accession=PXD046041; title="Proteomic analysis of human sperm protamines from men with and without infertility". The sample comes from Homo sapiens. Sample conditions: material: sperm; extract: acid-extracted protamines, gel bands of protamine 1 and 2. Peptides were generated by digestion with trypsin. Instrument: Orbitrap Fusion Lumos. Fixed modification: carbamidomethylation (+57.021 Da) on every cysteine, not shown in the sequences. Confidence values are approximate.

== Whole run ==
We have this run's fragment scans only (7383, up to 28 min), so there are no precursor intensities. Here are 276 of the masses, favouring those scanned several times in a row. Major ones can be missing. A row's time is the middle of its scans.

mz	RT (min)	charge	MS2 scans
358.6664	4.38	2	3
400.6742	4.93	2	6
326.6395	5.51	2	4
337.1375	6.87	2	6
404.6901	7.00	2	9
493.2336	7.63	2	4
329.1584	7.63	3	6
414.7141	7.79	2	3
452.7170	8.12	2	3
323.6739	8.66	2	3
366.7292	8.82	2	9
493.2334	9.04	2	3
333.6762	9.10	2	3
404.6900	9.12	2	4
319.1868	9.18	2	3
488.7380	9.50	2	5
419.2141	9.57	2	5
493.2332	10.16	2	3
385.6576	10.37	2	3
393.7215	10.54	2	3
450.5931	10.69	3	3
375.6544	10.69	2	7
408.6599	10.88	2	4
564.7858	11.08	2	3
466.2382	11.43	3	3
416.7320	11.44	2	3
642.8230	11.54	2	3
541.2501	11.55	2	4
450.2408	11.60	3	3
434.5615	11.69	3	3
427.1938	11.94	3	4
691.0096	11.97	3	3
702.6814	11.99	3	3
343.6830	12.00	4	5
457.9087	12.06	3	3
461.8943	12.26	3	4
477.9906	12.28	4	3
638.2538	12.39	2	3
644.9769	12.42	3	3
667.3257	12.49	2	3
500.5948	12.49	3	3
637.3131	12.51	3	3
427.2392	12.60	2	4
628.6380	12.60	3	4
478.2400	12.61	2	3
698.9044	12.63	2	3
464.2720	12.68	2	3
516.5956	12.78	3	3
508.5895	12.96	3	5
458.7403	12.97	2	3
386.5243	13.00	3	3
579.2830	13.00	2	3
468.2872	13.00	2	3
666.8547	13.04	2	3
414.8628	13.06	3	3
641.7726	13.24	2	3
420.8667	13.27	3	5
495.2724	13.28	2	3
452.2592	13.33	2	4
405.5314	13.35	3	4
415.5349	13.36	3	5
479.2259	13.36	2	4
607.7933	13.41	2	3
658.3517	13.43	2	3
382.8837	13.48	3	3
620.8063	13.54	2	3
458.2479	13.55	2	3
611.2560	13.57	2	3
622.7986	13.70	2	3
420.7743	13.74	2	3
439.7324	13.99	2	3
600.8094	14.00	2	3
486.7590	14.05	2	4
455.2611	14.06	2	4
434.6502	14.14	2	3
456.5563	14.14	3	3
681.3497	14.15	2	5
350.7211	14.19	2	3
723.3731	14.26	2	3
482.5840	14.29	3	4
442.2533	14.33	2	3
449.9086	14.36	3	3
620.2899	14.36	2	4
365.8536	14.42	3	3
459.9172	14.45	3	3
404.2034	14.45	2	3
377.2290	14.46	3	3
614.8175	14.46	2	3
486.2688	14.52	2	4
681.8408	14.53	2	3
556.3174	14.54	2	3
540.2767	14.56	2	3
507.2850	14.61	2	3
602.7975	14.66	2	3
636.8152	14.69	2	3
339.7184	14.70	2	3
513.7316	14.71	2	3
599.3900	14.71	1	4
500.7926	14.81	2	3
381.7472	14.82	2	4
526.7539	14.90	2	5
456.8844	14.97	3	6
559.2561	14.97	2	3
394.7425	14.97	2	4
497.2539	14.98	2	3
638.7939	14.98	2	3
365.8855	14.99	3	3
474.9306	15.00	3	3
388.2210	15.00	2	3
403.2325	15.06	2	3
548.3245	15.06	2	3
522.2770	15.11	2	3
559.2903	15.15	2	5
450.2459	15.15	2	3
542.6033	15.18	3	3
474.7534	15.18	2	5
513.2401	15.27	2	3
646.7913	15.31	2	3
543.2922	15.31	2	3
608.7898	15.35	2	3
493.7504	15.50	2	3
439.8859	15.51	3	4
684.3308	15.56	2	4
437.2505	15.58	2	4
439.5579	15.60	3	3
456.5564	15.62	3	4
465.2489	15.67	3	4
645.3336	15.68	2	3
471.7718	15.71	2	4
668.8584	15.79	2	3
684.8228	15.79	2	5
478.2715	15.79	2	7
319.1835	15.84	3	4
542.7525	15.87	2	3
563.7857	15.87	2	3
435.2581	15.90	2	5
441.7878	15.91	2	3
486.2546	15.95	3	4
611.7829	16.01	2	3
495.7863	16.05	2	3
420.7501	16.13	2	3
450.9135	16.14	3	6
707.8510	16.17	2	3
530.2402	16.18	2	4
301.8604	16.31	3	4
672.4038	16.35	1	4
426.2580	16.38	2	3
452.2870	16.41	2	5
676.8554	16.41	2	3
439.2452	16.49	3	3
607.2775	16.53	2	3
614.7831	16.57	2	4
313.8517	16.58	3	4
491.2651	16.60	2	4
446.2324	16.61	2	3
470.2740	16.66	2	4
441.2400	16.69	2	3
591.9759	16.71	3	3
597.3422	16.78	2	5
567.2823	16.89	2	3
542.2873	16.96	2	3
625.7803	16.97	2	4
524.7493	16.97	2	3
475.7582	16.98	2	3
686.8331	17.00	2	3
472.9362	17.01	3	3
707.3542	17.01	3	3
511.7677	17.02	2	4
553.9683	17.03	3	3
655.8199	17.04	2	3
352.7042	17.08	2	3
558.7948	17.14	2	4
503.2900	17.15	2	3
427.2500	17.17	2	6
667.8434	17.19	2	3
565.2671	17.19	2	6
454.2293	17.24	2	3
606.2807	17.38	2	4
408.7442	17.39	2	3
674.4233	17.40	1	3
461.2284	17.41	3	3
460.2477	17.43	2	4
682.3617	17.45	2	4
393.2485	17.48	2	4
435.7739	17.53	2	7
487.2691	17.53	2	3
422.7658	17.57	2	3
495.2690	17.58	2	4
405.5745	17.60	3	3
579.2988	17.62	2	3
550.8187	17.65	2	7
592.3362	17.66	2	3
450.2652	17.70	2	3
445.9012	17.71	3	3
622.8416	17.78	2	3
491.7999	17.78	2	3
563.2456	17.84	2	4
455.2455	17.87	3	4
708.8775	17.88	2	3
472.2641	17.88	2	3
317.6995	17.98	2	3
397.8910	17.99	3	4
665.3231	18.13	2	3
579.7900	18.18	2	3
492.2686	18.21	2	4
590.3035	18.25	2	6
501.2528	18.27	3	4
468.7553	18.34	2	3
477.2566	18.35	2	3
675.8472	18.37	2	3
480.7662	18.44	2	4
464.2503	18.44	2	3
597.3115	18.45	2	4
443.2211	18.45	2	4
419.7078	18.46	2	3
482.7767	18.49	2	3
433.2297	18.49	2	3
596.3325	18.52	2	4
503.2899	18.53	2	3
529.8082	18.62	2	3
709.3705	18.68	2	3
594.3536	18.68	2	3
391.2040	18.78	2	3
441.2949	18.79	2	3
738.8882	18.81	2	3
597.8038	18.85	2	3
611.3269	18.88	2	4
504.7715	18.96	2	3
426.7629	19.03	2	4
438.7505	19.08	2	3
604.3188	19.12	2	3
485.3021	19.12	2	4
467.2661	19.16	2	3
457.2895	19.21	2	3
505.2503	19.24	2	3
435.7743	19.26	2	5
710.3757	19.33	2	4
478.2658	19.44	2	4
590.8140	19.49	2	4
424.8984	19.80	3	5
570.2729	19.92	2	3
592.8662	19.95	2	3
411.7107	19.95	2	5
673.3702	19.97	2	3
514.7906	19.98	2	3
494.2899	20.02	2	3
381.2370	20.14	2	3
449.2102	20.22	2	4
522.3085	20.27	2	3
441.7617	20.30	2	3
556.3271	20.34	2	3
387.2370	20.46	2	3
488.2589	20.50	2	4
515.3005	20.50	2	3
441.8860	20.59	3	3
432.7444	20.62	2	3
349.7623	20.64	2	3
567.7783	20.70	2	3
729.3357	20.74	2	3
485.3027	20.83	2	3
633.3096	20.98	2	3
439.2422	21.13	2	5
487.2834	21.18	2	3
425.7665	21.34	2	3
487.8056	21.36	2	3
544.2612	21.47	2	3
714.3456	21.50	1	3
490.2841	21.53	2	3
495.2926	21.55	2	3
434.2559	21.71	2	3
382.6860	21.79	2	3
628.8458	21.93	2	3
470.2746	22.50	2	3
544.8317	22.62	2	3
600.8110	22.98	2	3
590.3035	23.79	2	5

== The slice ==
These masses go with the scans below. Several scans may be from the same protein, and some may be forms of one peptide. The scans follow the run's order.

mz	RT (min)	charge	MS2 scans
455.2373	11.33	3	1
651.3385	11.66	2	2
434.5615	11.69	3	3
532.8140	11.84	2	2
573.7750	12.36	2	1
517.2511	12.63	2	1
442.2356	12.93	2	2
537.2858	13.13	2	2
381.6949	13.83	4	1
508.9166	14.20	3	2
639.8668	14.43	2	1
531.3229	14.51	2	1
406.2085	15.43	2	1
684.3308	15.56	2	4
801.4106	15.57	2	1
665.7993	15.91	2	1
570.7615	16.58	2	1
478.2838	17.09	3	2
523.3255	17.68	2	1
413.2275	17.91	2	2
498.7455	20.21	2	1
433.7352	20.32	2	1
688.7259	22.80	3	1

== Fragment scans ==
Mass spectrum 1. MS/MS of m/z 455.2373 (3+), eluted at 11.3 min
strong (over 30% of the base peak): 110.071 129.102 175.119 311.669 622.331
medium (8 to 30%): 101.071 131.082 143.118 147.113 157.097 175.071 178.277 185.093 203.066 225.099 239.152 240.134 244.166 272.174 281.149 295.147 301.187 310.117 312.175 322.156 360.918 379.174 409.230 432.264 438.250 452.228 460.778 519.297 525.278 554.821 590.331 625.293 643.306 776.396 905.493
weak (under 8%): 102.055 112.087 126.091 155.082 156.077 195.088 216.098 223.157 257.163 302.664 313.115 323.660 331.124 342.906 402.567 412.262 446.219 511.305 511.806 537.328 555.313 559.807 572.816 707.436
Marked peaks: 147.113 [y1 +K] | 244.166 [y2 +P] | 301.187 [y3 +G] | 438.250 [y4 +H] | 525.278 [y5 +S] | 622.331 [y6 +P] | 311.669 [y6^2+] | 905.493 [y9 +PSV] | 203.066 [b2 +DS] | 331.124 [b3 +Q] | 643.306 [b6 +KPS] | 322.156 [b6^2+] | 129.102 [y1-H2O] | 302.664 [y6-H2O^2+] | 313.115 [b3-H2O] | 625.293 [b6-H2O] | 175.071 [a2] | 155.082 [GP internal] | 157.097 [PS-CO internal] | 185.093 [PS internal] | 195.088 [HG internal] | 216.098 [SQ internal] | 225.099 [SH internal] | 257.163 [QK internal] | 379.174 [PSHG internal] | 101.071 [imm Q] | 110.071 [imm H]
Sequence: DSQKPSVPSHGPK
How sure: confident
Other contenders: none close

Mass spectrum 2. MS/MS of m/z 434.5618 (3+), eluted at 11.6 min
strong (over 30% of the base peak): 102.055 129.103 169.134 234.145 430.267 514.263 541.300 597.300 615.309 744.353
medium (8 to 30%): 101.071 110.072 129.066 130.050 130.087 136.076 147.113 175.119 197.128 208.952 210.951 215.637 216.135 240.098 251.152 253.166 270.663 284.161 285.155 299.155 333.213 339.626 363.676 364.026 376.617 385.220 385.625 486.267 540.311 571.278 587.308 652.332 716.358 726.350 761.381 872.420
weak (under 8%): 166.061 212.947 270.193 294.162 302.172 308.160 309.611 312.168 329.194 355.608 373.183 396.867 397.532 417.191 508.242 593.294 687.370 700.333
Marked peaks: 147.113 [y1 +K] | 234.145 [y2 +S] | 333.213 [y3 +V] | 430.267 [y4 +P] | 215.637 [y4^2+] | 687.370 [y6 +EQ] | 396.867 [y10^3+] | 270.193 [b2 +LR] | 385.220 [b3 +D] | 514.263 [b4 +E] | 615.309 [b5 +T] | 308.160 [b5^2+] | 744.353 [b6 +E] | 872.420 [b7 +Q] | 129.103 [y1-H2O] | 130.087 [y1-NH3] | 216.135 [y2-H2O] | 540.311 [y5-H2O] | 541.300 [y5-NH3] | 270.663 [y5-H2O^2+] | 253.166 [b2-NH3] | 597.300 [b5-H2O] | 299.155 [b5-H2O^2+] | 726.350 [b6-H2O] | 363.676 [b6-H2O^2+] | 486.267 [a4] | 716.358 [a6] | 169.134 [PV-CO internal] | 197.128 [PV internal] | 284.161 [PVS internal] | 101.071 [imm Q] | 102.055 [imm E]
Sequence: LRDETEQPVSK
How sure: confident
Other contenders: none close

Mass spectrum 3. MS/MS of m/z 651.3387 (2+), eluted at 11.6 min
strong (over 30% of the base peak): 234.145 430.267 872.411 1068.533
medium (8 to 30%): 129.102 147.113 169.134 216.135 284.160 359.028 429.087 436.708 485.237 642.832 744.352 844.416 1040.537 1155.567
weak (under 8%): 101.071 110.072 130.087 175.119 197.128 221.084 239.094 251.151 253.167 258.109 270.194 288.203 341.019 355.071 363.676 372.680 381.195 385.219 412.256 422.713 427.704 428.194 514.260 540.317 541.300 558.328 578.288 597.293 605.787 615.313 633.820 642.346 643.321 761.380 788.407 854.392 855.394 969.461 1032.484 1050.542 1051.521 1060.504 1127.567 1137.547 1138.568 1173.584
The same neutral mass as scan 2, at another charge and at about the same time. Shared peaks include that scan's b3, b4, b5, b6, b7, y1, y2 and y4.
Marked peaks: 147.113 [y1 +K] | 234.145 [y2 +S] | 430.267 [y4 +PV] | 558.328 [y5 +Q] | 788.407 [y7 +TE] | 1032.484 [y9 +DE] | 270.194 [b2 +LR] | 385.219 [b3 +D] | 514.260 [b4 +E] | 615.313 [b5 +T] | 744.352 [b6 +E] | 372.680 [b6^2+] | 872.411 [b7 +Q] | 436.708 [b7^2+] | 969.461 [b8 +P] | 485.237 [b8^2+] | 1068.533 [b9 +V] | 1155.567 [b10 +S] | 578.288 [b10^2+] | 129.102 [y1-H2O] | 130.087 [y1-NH3] | 216.135 [y2-H2O] | 412.256 [y4-H2O] | 540.317 [y5-H2O] | 541.300 [y5-NH3] | 253.167 [b2-NH3] | 597.293 [b5-H2O] | 363.676 [b6-H2O^2+] | 854.392 [b7-H2O] | 855.394 [b7-NH3] | 427.704 [b7-H2O^2+] | 428.194 [b7-NH3^2+] | 1137.547 [b10-H2O] | 844.416 [a7] | 1040.537 [a9] | 1127.567 [a10] | 642.832 [precursor-NH3^2+] | 169.134 [PV-CO internal] | 197.128 [PV internal] | 258.109 [EQ internal] | 284.160 [PVS internal] | 101.071 [imm Q]
Sequence: LRDETEQPVSK
How sure: confident
Other contenders: none close

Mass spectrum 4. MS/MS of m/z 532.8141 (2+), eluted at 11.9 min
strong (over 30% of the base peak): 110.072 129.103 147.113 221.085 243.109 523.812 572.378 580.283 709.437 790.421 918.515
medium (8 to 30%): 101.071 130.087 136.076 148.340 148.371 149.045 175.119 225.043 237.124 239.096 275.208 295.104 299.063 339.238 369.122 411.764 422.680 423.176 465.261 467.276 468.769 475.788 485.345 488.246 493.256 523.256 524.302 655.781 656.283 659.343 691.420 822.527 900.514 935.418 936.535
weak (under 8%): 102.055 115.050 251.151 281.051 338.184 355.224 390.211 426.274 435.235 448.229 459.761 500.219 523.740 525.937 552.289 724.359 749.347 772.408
Marked peaks: 147.113 [y1 +K] | 275.208 [y2 +K] | 485.345 [y4 +PL] | 572.378 [y5 +S] | 709.437 [y6 +H] | 355.224 [y6^2+] | 822.527 [y7 +L] | 411.764 [y7^2+] | 115.050 [b2 +GG] | 243.109 [b3 +Q] | 493.256 [b5 +LH] | 580.283 [b6 +S] | 790.421 [b8 +PL] | 918.515 [b9 +K] | 459.761 [b9^2+] | 129.103 [y1-H2O] | 130.087 [y1-NH3] | 691.420 [y6-H2O] | 467.276 [y8-NH3^2+] | 338.184 [b4-H2O] | 772.408 [b8-H2O] | 900.514 [b9-H2O] | 552.289 [a6] | 523.812 [precursor-H2O^2+] | 524.302 [precursor-NH3^2+] | 251.151 [LH internal] | 339.238 [PLK internal] | 426.274 [SPLK internal] | 435.235 [LHSP internal] | 101.071 [imm Q] | 110.072 [imm H]
Sequence: GGQLHSPLKK
How sure: confident
Other contenders: none close

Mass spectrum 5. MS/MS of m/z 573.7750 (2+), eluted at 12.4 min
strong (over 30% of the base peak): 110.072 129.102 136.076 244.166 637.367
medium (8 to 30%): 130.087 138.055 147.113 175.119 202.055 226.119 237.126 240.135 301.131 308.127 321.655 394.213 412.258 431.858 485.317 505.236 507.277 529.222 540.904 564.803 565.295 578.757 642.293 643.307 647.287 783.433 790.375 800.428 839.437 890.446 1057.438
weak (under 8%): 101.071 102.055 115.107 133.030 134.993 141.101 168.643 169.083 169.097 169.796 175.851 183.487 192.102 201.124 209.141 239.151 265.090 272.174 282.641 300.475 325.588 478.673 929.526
Marked peaks: 147.113 [y1 +K] | 244.166 [y2 +P] | 412.258 [y4 +PA] | 637.367 [y6 +PQ] | 839.437 [y8 +SD] | 308.127 [b3 +SGY] | 129.102 [y1-H2O] | 130.087 [y1-NH3] | 394.213 [PQPA internal] | 101.071 [imm Q] | 136.076 [imm Y]
Sequence: SGYSDPQPAPK
How sure: confident
Other contenders: none close

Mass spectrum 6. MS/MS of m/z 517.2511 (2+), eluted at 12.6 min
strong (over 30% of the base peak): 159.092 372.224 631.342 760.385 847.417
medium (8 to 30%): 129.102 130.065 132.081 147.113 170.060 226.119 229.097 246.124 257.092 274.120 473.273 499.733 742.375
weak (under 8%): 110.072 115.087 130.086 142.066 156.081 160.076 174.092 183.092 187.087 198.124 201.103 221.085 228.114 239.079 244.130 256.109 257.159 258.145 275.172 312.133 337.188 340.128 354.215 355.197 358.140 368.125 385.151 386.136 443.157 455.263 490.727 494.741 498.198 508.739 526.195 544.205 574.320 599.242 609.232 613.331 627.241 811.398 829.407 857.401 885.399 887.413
Marked peaks: 147.113 [y1 +K] | 275.172 [y2 +Q] | 372.224 [y3 +P] | 473.273 [y4 +T] | 574.320 [y5 +T] | 631.342 [y6 +G] | 760.385 [y7 +E] | 847.417 [y8 +S] | 274.120 [b2 +WS] | 129.102 [y1-H2O] | 130.086 [y1-NH3] | 257.159 [y2-H2O] | 258.145 [y2-NH3] | 354.215 [y3-H2O] | 355.197 [y3-NH3] | 455.263 [y4-H2O] | 613.331 [y6-H2O] | 742.375 [y7-H2O] | 829.407 [y8-H2O] | 256.109 [b2-H2O] | 385.151 [b3-H2O] | 246.124 [a2] | 508.739 [precursor-NH3^2+] | 198.124 [PQ-CO internal] | 226.119 [PQ internal] | 159.092 [imm W]
Sequence: WSEGTTPQK
How sure: confident
Other contenders: none close

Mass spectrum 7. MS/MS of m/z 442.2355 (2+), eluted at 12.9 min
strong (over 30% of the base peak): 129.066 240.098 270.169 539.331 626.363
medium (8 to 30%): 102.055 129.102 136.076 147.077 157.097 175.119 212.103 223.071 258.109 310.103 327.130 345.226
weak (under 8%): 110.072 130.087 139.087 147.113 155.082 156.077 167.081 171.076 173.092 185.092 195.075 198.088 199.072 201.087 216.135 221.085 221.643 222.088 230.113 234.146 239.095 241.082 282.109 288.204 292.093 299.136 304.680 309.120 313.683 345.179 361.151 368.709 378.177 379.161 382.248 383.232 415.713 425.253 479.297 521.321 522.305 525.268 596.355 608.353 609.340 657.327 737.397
Marked peaks: 175.119 [y1 +R] | 288.204 [y2 +L] | 345.226 [y3 +G] | 221.643 [y4^2+ +P] | 539.331 [y5 +P] | 270.169 [y5^2+] | 626.363 [y6 +S] | 313.683 [y6^2+] | 258.109 [b2 +EQ] | 425.253 [y4-NH3] | 522.305 [y5-NH3] | 608.353 [y6-H2O] | 609.340 [y6-NH3] | 304.680 [y6-H2O^2+] | 737.397 [y7-NH3] | 368.709 [y7-H2O^2+] | 240.098 [b2-H2O] | 241.082 [b2-NH3] | 327.130 [b3-H2O] | 102.055 [a1] | 230.113 [a2] | 155.082 [PG internal] | 157.097 [SP-CO internal] | 167.081 [SP-H2O internal] | 185.092 [SP internal]
Sequence: EQSPPGLR
How sure: confident
Other contenders: none close

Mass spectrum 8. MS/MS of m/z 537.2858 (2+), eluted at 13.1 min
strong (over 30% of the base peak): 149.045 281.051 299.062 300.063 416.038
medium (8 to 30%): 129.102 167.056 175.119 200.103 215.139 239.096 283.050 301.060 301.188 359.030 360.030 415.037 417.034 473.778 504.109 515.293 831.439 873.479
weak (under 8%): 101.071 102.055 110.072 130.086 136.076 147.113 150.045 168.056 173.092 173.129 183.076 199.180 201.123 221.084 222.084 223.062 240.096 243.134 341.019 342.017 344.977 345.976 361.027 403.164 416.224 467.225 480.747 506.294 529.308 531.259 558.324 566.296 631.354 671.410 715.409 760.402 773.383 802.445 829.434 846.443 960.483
Marked peaks: 147.113 [y1 +K] | 301.188 [y3 +PG] | 558.324 [y5 +KE] | 671.410 [y6 +L] | 831.439 [y7 +C] | 416.224 [y7^2+] | 960.483 [y8 +E] | 480.747 [y8^2+] | 243.134 [b2 +LE] | 403.164 [b3 +C] | 773.383 [b6 +LKE] | 129.102 [y1-H2O] | 130.086 [y1-NH3] | 215.139 [a2] | 102.055 [imm E]
Sequence: LECLKEPGK
How sure: probable
Other contenders: none close

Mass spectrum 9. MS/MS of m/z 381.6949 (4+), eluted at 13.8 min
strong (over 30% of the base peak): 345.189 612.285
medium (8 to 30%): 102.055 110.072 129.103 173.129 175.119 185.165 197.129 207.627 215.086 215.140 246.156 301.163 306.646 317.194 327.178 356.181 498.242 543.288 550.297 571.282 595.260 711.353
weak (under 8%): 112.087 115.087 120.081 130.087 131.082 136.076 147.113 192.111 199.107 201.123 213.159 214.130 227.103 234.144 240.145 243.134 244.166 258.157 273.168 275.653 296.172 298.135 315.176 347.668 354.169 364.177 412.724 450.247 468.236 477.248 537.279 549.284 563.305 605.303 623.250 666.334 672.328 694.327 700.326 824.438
Marked peaks: 175.119 [y1 +R] | 246.156 [y2 +A] | 192.111 [y3^2+ +H] | 498.242 [y4 +D] | 612.285 [y5 +N] | 306.646 [y5^2+] | 711.353 [y6 +V] | 356.181 [y6^2+] | 824.438 [y7 +L] | 412.724 [y7^2+] | 477.248 [y8^2+ +E] | 258.157 [b2 +RT] | 345.189 [b3 +S] | 571.282 [b5 +PE] | 700.326 [b6 +E] | 595.260 [y5-NH3] | 298.135 [y5-NH3^2+] | 694.327 [y6-NH3] | 347.668 [y6-NH3^2+] | 468.236 [y8-H2O^2+] | 240.145 [b2-H2O] | 327.178 [b3-H2O] | 317.194 [a3] | 543.288 [a5] | 672.328 [a6] | 185.165 [LV-CO internal] | 199.107 [PE-CO internal] | 213.159 [LV internal] | 215.140 [EL-CO internal] | 227.103 [PE internal] | 243.134 [EL internal] | 102.055 [imm E] | 110.072 [imm H] | 112.087 [imm R-NH3]
Sequence: RTSPEELVNDHAR
How sure: confident
Other contenders: none close

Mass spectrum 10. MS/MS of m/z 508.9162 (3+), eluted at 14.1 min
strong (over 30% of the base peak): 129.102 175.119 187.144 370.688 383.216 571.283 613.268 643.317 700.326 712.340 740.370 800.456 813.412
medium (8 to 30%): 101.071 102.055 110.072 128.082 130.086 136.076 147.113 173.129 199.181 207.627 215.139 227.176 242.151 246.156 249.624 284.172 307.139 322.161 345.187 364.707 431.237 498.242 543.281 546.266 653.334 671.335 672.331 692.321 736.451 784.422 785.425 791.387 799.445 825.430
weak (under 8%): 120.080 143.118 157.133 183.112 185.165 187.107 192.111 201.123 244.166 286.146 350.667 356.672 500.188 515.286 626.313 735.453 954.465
Relative to scan 9, the neutral mass is about 0.98 Da heavier. Recurring here: that scan's b3, b5, b6, y1, y2, y3^2+ and y4. Moved by the same mass, divided by the ion's charge: scan 9's y5 to 613.268, y5^2+ to 307.139, y6 to 712.340, y6^2+ to 356.672, y7 to 825.430.
Marked peaks: 175.119 [y1 +R] | 246.156 [y2 +A] | 383.216 [y3 +H] | 192.111 [y3^2+] | 498.242 [y4 +D] | 249.624 [y4^2+] | 613.268 [y5 +N(deam)] | 307.139 [y5^2+] | 712.340 [y6 +V] | 356.672 [y6^2+] | 825.430 [y7 +L] | 954.465 [y8 +E] | 345.187 [b3 +RTS] | 571.283 [b5 +PE] | 286.146 [b5^2+] | 700.326 [b6 +E] | 350.667 [b6^2+] | 813.412 [b7 +L] | 672.331 [a6] | 102.055 [imm E] | 110.072 [imm H]
Sequence: RTSPEELVN(deam)DHAR
How sure: confident
Other contenders: none close

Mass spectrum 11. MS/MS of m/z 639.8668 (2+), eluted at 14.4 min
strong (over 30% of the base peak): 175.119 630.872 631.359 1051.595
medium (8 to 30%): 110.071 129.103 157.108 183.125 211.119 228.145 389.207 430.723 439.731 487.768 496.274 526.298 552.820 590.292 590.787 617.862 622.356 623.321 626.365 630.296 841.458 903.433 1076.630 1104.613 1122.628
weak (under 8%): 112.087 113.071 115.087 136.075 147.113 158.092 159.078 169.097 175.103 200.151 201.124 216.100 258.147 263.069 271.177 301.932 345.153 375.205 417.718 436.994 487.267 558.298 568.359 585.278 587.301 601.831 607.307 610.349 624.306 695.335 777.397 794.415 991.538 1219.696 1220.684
Marked peaks: 175.119 [y1 +R] | 841.458 [y7] | 1051.595 [y9 +PI] | 526.298 [y9^2+] | 1122.628 [y10 +A] | 228.145 [b2 +RA] | 777.397 [b7] | 389.207 [b7^2+] | 439.731 [b8^2+ +T] | 991.538 [b9 +L] | 496.274 [b9^2+] | 1104.613 [b10 +L] | 552.820 [b10^2+] | 157.108 [y1-H2O] | 158.092 [y1-NH3] | 271.177 [y2-NH3] | 622.356 [y5-NH3] | 211.119 [b2-NH3] | 623.321 [b6-NH3] | 430.723 [b8-H2O^2+] | 487.267 [b9-H2O^2+] | 487.768 [b9-NH3^2+] | 200.151 [a2] | 1076.630 [a10] | 630.872 [precursor-H2O^2+] | 631.359 [precursor-NH3^2+] | 169.097 [AP internal] | 201.124 [IS internal] | 110.071 [imm H] | 112.087 [imm R-NH3]
Sequence: RAPISDHTLLR
How sure: confident
Other contenders: none close

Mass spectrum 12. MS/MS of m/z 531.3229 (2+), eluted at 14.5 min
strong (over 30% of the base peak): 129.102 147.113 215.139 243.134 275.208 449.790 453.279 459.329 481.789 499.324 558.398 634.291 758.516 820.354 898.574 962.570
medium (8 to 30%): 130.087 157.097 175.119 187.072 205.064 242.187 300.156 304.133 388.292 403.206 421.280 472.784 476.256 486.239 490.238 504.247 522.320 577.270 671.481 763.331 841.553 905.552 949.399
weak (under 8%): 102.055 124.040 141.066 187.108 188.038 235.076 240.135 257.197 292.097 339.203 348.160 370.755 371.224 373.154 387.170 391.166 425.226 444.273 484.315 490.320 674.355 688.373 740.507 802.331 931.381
Marked peaks: 147.113 [y1 +K] | 275.208 [y2 +K] | 388.292 [y3 +L] | 459.329 [y4 +A] | 558.398 [y5 +V] | 671.481 [y6 +L] | 758.516 [y7 +S] | 905.552 [y8 +M(ox)] | 453.279 [y8^2+] | 962.570 [y9 +G] | 481.789 [y9^2+] | 157.097 [b2 +VG] | 304.133 [b3 +M(ox)] | 391.166 [b4 +S] | 504.247 [b5 +L] | 674.355 [b7 +VA] | 130.087 [y1-NH3] | 257.197 [y2-H2O] | 740.507 [y7-H2O] | 370.755 [y7-H2O^2+] | 841.553 [y8-CH4SO] | 421.280 [y8-CH4SO^2+] | 444.273 [y8-H2O^2+] | 898.574 [y9-CH4SO] | 449.790 [y9-CH4SO^2+] | 472.784 [y9-H2O^2+] | 240.135 [b3-CH4SO] | 373.154 [b4-H2O] | 486.239 [b5-H2O] | 129.102 [a2] | 476.256 [a5] | 499.324 [precursor-CH4SO^2+] | 522.320 [precursor-H2O^2+] | 205.064 [GM(ox) internal] | 235.076 [M(ox)S internal] | 242.187 [LK internal] | 292.097 [GM(ox)S internal] | 348.160 [M(ox)SL internal]
Sequence: VGM(ox)SLVALKK
How sure: confident
Other contenders: none close

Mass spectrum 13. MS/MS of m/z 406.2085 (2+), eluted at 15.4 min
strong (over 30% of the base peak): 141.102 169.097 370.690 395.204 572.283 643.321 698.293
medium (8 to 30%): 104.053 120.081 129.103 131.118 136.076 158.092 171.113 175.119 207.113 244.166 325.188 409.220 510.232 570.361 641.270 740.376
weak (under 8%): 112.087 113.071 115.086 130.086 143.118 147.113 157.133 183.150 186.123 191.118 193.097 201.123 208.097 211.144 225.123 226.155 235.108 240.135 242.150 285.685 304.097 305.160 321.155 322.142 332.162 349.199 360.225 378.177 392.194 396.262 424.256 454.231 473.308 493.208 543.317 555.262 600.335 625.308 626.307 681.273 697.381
Marked peaks: 175.119 [y1 +R] | 409.220 [y3 +SF] | 572.283 [y4 +Y] | 643.321 [y5 +A] | 740.376 [y6 +P] | 370.690 [y6^2+] | 169.097 [b2 +AP] | 240.135 [b3 +A] | 158.092 [y1-NH3] | 305.160 [y2-NH3] | 392.194 [y3-NH3] | 555.262 [y4-NH3] | 625.308 [y5-H2O] | 141.102 [a2] | 207.113 [AY-CO internal] | 235.108 [AY internal] | 322.142 [AYS internal] | 332.162 [PAY internal] | 112.087 [imm R-NH3] | 120.081 [imm F] | 136.076 [imm Y]
Sequence: APAYSFR
How sure: confident
Other contenders: none close
Probably co-isolated: LGMDGYR, 2+, precursor 406.19. Ions: 171.113 [b2] | 395.204 [y3] | 510.232 [y4] | 641.270 [y5] | 698.293 [y6]

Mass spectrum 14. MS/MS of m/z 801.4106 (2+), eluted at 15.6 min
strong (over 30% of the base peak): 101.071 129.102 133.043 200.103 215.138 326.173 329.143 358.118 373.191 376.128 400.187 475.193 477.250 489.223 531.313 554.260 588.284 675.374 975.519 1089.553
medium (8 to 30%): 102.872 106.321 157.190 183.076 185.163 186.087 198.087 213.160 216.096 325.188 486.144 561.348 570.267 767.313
Marked peaks: 531.313 [y5] | 675.374 [y7 +GS] | 975.519 [y10 +NSV] | 1089.553 [y11 +N] | 200.103 [b2 +AQ] | 329.143 [b3 +E] | 400.187 [b4 +A] | 129.102 [y1-H2O] | 183.076 [b2-NH3] | 101.071 [imm Q]
Sequence: AQEAINNSVGSPSSIK
How sure: probable
Other contenders: none close

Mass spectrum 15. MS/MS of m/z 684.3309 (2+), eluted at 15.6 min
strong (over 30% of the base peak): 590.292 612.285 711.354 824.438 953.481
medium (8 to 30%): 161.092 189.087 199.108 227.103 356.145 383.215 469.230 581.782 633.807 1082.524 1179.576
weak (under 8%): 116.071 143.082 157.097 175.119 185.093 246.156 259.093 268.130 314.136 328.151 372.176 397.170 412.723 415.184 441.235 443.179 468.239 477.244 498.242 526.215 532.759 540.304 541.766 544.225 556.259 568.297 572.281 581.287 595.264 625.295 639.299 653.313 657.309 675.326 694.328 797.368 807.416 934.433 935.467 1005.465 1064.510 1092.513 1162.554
Compared with scan 9, the neutral mass is about 156.10 Da lighter. Recurring here: that scan's y1, y2, y4, y5, y6, y7, y7^2+ and y8^2+. Moved by the same mass: scan 9's b3 to 189.087 (b2 here), b5 to 415.184 (b4 here), b6 to 544.225 (b5 here).
Marked peaks: 175.119 [y1 +R] | 246.156 [y2 +A] | 383.215 [y3 +H] | 498.242 [y4 +D] | 612.285 [y5 +N] | 711.354 [y6 +V] | 824.438 [y7 +L] | 412.723 [y7^2+] | 953.481 [y8 +E] | 477.244 [y8^2+] | 1082.524 [y9 +E] | 541.766 [y9^2+] | 1179.576 [y10 +P] | 590.292 [y10^2+] | 633.807 [y11^2+ +S] | 189.087 [b2 +TS] | 415.184 [b4 +PE] | 544.225 [b5 +E] | 657.309 [b6 +L] | 595.264 [y5-NH3] | 694.328 [y6-NH3] | 807.416 [y7-NH3] | 935.467 [y8-H2O] | 468.239 [y8-H2O^2+] | 1064.510 [y9-H2O] | 532.759 [y9-H2O^2+] | 1162.554 [y10-NH3] | 581.287 [y10-H2O^2+] | 581.782 [y10-NH3^2+] | 625.295 [y11-NH3^2+] | 268.130 [b3-H2O] | 397.170 [b4-H2O] | 526.215 [b5-H2O] | 639.299 [b6-H2O] | 161.092 [a2] | 675.326 [precursor-H2O^2+] | 157.097 [SP-CO internal] | 185.093 [SP internal] | 199.108 [PE-CO internal] | 227.103 [PE internal] | 259.093 [EE internal] | 314.136 [SPE internal] | 356.145 [PEE internal] | 372.176 [EEL internal] | 443.179 [SPEE internal] | 469.230 [PEEL internal] | 568.297 [PEELV internal]
Sequence: TSPEELVNDHAR
How sure: confident
Other contenders: none close

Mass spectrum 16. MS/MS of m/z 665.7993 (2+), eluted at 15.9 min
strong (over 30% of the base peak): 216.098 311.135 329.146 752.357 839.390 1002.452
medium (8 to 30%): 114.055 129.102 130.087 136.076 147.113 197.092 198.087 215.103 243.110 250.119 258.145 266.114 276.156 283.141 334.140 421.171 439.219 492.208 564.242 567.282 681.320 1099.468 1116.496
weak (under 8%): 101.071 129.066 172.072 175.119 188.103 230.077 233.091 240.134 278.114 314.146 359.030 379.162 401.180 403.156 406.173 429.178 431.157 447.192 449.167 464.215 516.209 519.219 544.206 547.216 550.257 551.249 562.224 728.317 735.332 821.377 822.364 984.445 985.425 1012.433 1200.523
Marked peaks: 147.113 [y1 +K] | 276.156 [y2 +E] | 439.219 [y3 +Y] | 567.282 [y4 +Q] | 681.320 [y5 +N] | 752.357 [y6 +A] | 839.390 [y7 +S] | 1002.452 [y8 +Y] | 1116.496 [y9 +N] | 114.055 [b1 +(ac)-A] | 215.103 [b2 +T] | 329.146 [b3 +N] | 492.208 [b4 +Y] | 129.102 [y1-H2O] | 130.087 [y1-NH3] | 258.145 [y2-H2O] | 550.257 [y4-NH3] | 735.332 [y6-NH3] | 821.377 [y7-H2O] | 822.364 [y7-NH3] | 984.445 [y8-H2O] | 985.425 [y8-NH3] | 1099.468 [y9-NH3] | 1200.523 [y10-NH3] | 197.092 [b2-H2O] | 311.135 [b3-H2O] | 464.215 [a4] | 188.103 [TN-CO internal] | 198.087 [TN-H2O internal] | 216.098 [TN internal] | 243.110 [NQ internal] | 250.119 [NY-CO internal] | 278.114 [NY internal] | 314.146 [ANQ internal] | 379.162 [TNY internal] | 401.180 [SANQ internal] | 406.173 [NQY internal] | 421.171 [QYE internal] | 101.071 [imm Q] | 136.076 [imm Y]
Sequence: (ac)-ATNYSANQYEK
How sure: confident
Other contenders: none close

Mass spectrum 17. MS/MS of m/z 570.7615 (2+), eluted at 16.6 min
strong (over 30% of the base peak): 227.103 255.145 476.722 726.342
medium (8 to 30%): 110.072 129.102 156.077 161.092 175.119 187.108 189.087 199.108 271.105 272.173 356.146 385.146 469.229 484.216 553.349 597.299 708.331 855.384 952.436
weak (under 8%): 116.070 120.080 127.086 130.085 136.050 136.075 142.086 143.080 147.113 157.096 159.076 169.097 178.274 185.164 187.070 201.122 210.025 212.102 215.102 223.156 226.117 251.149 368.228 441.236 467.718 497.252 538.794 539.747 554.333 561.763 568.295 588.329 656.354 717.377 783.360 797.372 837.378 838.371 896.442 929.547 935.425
Against scan 15, this peptide measures about 227.14 Da lighter. The peaks in common include that scan's b2. Moved by the same mass: scan 15's y3 to 156.077 (y1 here), y4 to 271.105 (y2 here), y5 to 385.146 (y3 here), y6 to 484.216 (y4 here), y7 to 597.299 (y5 here).
Marked peaks: 156.077 [y1 +H] | 271.105 [y2 +D] | 385.146 [y3 +N] | 484.216 [y4 +V] | 597.299 [y5 +L] | 726.342 [y6 +E] | 855.384 [y7 +E] | 952.436 [y8 +P] | 476.722 [y8^2+] | 189.087 [b2 +TS] | 708.331 [y6-H2O] | 837.378 [y7-H2O] | 467.718 [y8-H2O^2+] | 161.092 [a2] | 561.763 [precursor-H2O^2+] | 199.108 [PE-CO internal] | 227.103 [PE internal] | 356.146 [PEE internal] | 469.229 [PEEL internal] | 568.295 [PEELV internal] | 110.072 [imm H]
Sequence: TSPEELVNDH
How sure: confident
Other contenders: none close

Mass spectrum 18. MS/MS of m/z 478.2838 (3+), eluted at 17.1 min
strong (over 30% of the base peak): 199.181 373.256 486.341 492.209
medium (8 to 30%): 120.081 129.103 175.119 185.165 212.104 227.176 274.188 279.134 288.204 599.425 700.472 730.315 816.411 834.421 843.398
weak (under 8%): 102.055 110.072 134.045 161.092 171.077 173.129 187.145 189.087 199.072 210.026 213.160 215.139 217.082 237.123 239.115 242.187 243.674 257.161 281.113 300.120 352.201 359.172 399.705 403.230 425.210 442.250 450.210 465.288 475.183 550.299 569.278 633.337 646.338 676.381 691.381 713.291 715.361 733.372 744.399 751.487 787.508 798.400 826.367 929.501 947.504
Marked peaks: 175.119 [y1 +R] | 274.188 [y2 +V] | 373.256 [y3 +V] | 486.341 [y4 +L] | 243.674 [y4^2+] | 599.425 [y5 +I] | 700.472 [y6 +T] | 787.508 [y7 +S] | 242.187 [b2 +LK] | 646.338 [b6] | 733.372 [b7 +S] | 834.421 [b8 +T] | 947.504 [b9 +I] | 257.161 [y2-NH3] | 715.361 [b7-H2O] | 816.411 [b8-H2O] | 929.501 [b9-H2O] | 161.092 [TS-CO internal] | 171.077 [TS-H2O internal] | 185.165 [LV-CO internal] | 187.145 [TI-CO internal] | 189.087 [TS internal] | 199.072 [SE-H2O internal] | 199.181 [IL-CO internal] | 213.160 [LV internal] | 215.139 [TI internal] | 217.082 [SE internal] | 227.176 [IL internal] | 102.055 [imm E]
Sequence: LKTSESSTILVVR
How sure: confident
Other contenders: none close

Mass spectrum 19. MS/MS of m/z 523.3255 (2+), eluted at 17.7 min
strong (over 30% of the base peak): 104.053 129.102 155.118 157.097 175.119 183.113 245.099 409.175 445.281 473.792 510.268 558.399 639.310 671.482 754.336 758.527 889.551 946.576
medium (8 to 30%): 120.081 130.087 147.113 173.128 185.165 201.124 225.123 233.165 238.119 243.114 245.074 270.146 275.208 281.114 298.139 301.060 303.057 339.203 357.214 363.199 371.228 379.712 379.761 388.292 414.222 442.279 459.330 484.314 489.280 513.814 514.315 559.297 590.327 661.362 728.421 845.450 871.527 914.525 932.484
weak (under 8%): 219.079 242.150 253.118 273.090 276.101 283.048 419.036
Relative to scan 12, the neutral mass is about 15.99 Da lighter. Shared peaks include scan 12's b2, y1, y2, y3, y4, y5 and y6. Moved by the same mass, divided by the ion's charge: scan 12's y8 to 889.551, y8^2+ to 445.281, y9 to 946.576, y9^2+ to 473.792.
Marked peaks: 147.113 [y1 +K] | 275.208 [y2 +K] | 388.292 [y3 +L] | 459.330 [y4 +A] | 558.399 [y5 +V] | 671.482 [y6 +L] | 379.761 [y7^2+ +S] | 889.551 [y8 +M] | 445.281 [y8^2+] | 946.576 [y9 +G] | 473.792 [y9^2+] | 157.097 [b2 +VG] | 130.087 [y1-NH3] | 129.102 [a2] | 514.315 [precursor-H2O^2+] | 173.128 [SL-CO internal] | 183.113 [SL-H2O internal] | 201.124 [SL internal] | 219.079 [MS internal] | 276.101 [GMS internal] | 371.228 [SLVA internal] | 104.053 [imm M]
Sequence: VGMSLVALKK
How sure: confident
Other contenders: none close

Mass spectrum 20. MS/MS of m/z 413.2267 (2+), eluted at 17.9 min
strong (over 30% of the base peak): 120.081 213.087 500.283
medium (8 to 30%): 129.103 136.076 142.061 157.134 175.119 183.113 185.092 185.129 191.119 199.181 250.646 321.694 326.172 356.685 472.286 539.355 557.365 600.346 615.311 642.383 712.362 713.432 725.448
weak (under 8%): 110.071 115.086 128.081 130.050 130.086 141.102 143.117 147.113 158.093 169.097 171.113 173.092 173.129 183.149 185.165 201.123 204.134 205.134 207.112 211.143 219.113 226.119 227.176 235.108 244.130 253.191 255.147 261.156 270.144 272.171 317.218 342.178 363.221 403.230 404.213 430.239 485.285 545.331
Marked peaks: 175.119 [y1 +R] | 403.230 [y3 +LD] | 500.283 [y4 +P] | 250.646 [y4^2+] | 615.311 [y5 +D] | 712.362 [y6 +P] | 356.685 [y6^2+] | 211.143 [b2 +IP] | 326.172 [b3 +D] | 158.093 [y1-NH3] | 183.149 [a2]
Sequence: IPDPLDR
How sure: probable
Other contenders: none close

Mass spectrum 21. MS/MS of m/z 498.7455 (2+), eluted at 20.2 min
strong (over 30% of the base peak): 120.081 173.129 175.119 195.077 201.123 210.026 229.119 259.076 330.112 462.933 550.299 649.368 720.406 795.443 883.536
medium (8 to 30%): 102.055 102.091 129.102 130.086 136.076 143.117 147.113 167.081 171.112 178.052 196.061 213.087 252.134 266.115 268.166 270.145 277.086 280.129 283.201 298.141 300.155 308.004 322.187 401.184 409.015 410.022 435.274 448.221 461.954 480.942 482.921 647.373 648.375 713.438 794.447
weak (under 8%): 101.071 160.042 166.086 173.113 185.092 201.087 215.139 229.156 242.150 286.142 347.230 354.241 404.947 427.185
Marked peaks: 175.119 [y1 +R] | 322.187 [y2 +F] | 435.274 [y3 +L] | 550.299 [y4 +D] | 649.368 [y5 +V] | 720.406 [y6 +A] | 277.086 [b2 +EM(ox)] | 213.087 [b2-CH4SO] | 259.076 [b2-H2O] | 330.112 [b3-H2O] | 102.055 [a1] | 286.142 [AVD internal] | 120.081 [imm F]
Sequence: EM(ox)AVDLFR
How sure: confident
Other contenders: none close

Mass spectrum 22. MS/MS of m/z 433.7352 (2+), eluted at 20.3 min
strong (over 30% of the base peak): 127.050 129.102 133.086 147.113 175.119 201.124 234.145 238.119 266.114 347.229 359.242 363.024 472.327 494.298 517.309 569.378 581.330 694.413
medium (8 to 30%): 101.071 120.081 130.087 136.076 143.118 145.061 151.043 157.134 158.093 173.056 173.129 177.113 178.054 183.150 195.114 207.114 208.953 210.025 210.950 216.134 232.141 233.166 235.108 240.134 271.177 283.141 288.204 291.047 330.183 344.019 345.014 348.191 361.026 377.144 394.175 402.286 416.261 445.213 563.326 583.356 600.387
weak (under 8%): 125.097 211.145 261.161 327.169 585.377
Marked peaks: 147.113 [y1 +K] | 234.145 [y2 +S] | 347.229 [y3 +L] | 494.298 [y4 +F] | 581.330 [y5 +S] | 694.413 [y6 +L] | 173.056 [b2 +GD] | 129.102 [y1-H2O] | 130.087 [y1-NH3] | 216.134 [y2-H2O] | 145.061 [a2] | 330.183 [LSF-H2O internal] | 348.191 [LSF internal] | 120.081 [imm F]
Sequence: GDLSFLSK
How sure: confident
Other contenders: none close

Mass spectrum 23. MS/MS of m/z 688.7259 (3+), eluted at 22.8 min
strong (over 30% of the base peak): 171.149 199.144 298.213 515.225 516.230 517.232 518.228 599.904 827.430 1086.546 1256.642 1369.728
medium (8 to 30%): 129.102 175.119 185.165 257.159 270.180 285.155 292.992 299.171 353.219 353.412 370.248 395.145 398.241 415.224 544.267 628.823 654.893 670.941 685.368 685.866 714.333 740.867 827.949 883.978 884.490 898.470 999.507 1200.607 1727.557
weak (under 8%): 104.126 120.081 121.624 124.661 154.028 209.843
Marked peaks: 175.119 [y1 +R] | 714.333 [y5] | 827.430 [y6 +L] | 898.470 [y7 +A] | 999.507 [y8 +T] | 1086.546 [y9 +S] | 1256.642 [y11 +GL] | 628.823 [y11^2+] | 1369.728 [y12 +I] | 685.368 [y12^2+] | 883.978 [y17^2+] | 199.144 [b2 +VV] | 298.213 [b3 +V] | 171.149 [a2] | 270.180 [VIG internal] | 285.155 [GAGV internal] | 299.171 [IGAG internal] | 685.866 [y12^2+ isotope]
Sequence: VVVIGAGVIGLSTALCIHER
How sure: confident
Other contenders: none close

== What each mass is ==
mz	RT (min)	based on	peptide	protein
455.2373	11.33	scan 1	DSQKPSVPSHGPK	CIMIP3
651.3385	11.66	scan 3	LRDETEQPVSK	TP53TG5
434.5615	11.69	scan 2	LRDETEQPVSK	TP53TG5
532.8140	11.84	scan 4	GGQLHSPLKK	FAM209A
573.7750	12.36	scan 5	SGYSDPQPAPK	SPANXC (or a close relative)
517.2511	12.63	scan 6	WSEGTTPQK	CABYR (or a close relative)
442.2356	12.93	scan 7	EQSPPGLR	FAM209A (or a close relative)
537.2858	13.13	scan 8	LECLKEPGK	CABYR (or a close relative)
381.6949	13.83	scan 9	RTSPEELVNDHAR	SPANXC (or a close relative)
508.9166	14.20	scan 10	RTSPEELVN(deam)DHAR	SPANXC (or a close relative)
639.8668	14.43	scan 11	RAPISDHTLLR	TMEM89
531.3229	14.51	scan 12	VGM(ox)SLVALKK	H1-6
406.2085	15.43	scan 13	APAYSFR	CIMAP1A
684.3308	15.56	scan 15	TSPEELVNDHAR	SPANXC (or a close relative)
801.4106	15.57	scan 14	AQEAINNSVGSPSSIK	ODAD4
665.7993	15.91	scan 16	(ac)-ATNYSANQYEK	CFAP126
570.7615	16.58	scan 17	TSPEELVNDH	SPANXC (or a close relative)
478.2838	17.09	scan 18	LKTSESSTILVVR	SPANXC (or a close relative)
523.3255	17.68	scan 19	VGMSLVALKK	H1-6
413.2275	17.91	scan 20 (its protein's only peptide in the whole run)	IPDPLDR	LKAAEAR1 (rests on one peptide)
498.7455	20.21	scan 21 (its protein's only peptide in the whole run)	EM(ox)AVDLFR	SPMIP7 (rests on one peptide)
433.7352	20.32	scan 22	GDLSFLSK	ODAD4
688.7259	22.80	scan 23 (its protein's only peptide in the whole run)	VVVIGAGVIGLSTALCIHER	DAO (rests on one peptide)

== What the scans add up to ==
- Scans 4 and 7: 2 peptides of Protein FAM209A (FAM209A, Q5JX71). These scans cover residues 84-101 of its 171 residues. 1 of the peptides could also come from a close relative.
- Scans 5, 9, 10, 15, 17 and 18: 5 peptides of Sperm protein associated with the nucleus on the X chromosome C (SPANXC, Q9NY87). These scans cover residues 30-40, 42-54 and 61-73 of its 97 residues. Each could also come from a close relative.
- Scans 6 and 8: 2 peptides of Isoform 3 of Calcium-binding tyrosine phosphorylation-regulated protein (CABYR, O75952-3). These scans cover residues 70-78 and 80-88 of its 379 residues. Each could also come from a close relative.
- Scans 14 and 22: 2 peptides of Outer dynein arm-docking complex subunit 4 (ODAD4, Q96NG3). These scans cover residues 123-138 and 143-150 of its 672 residues.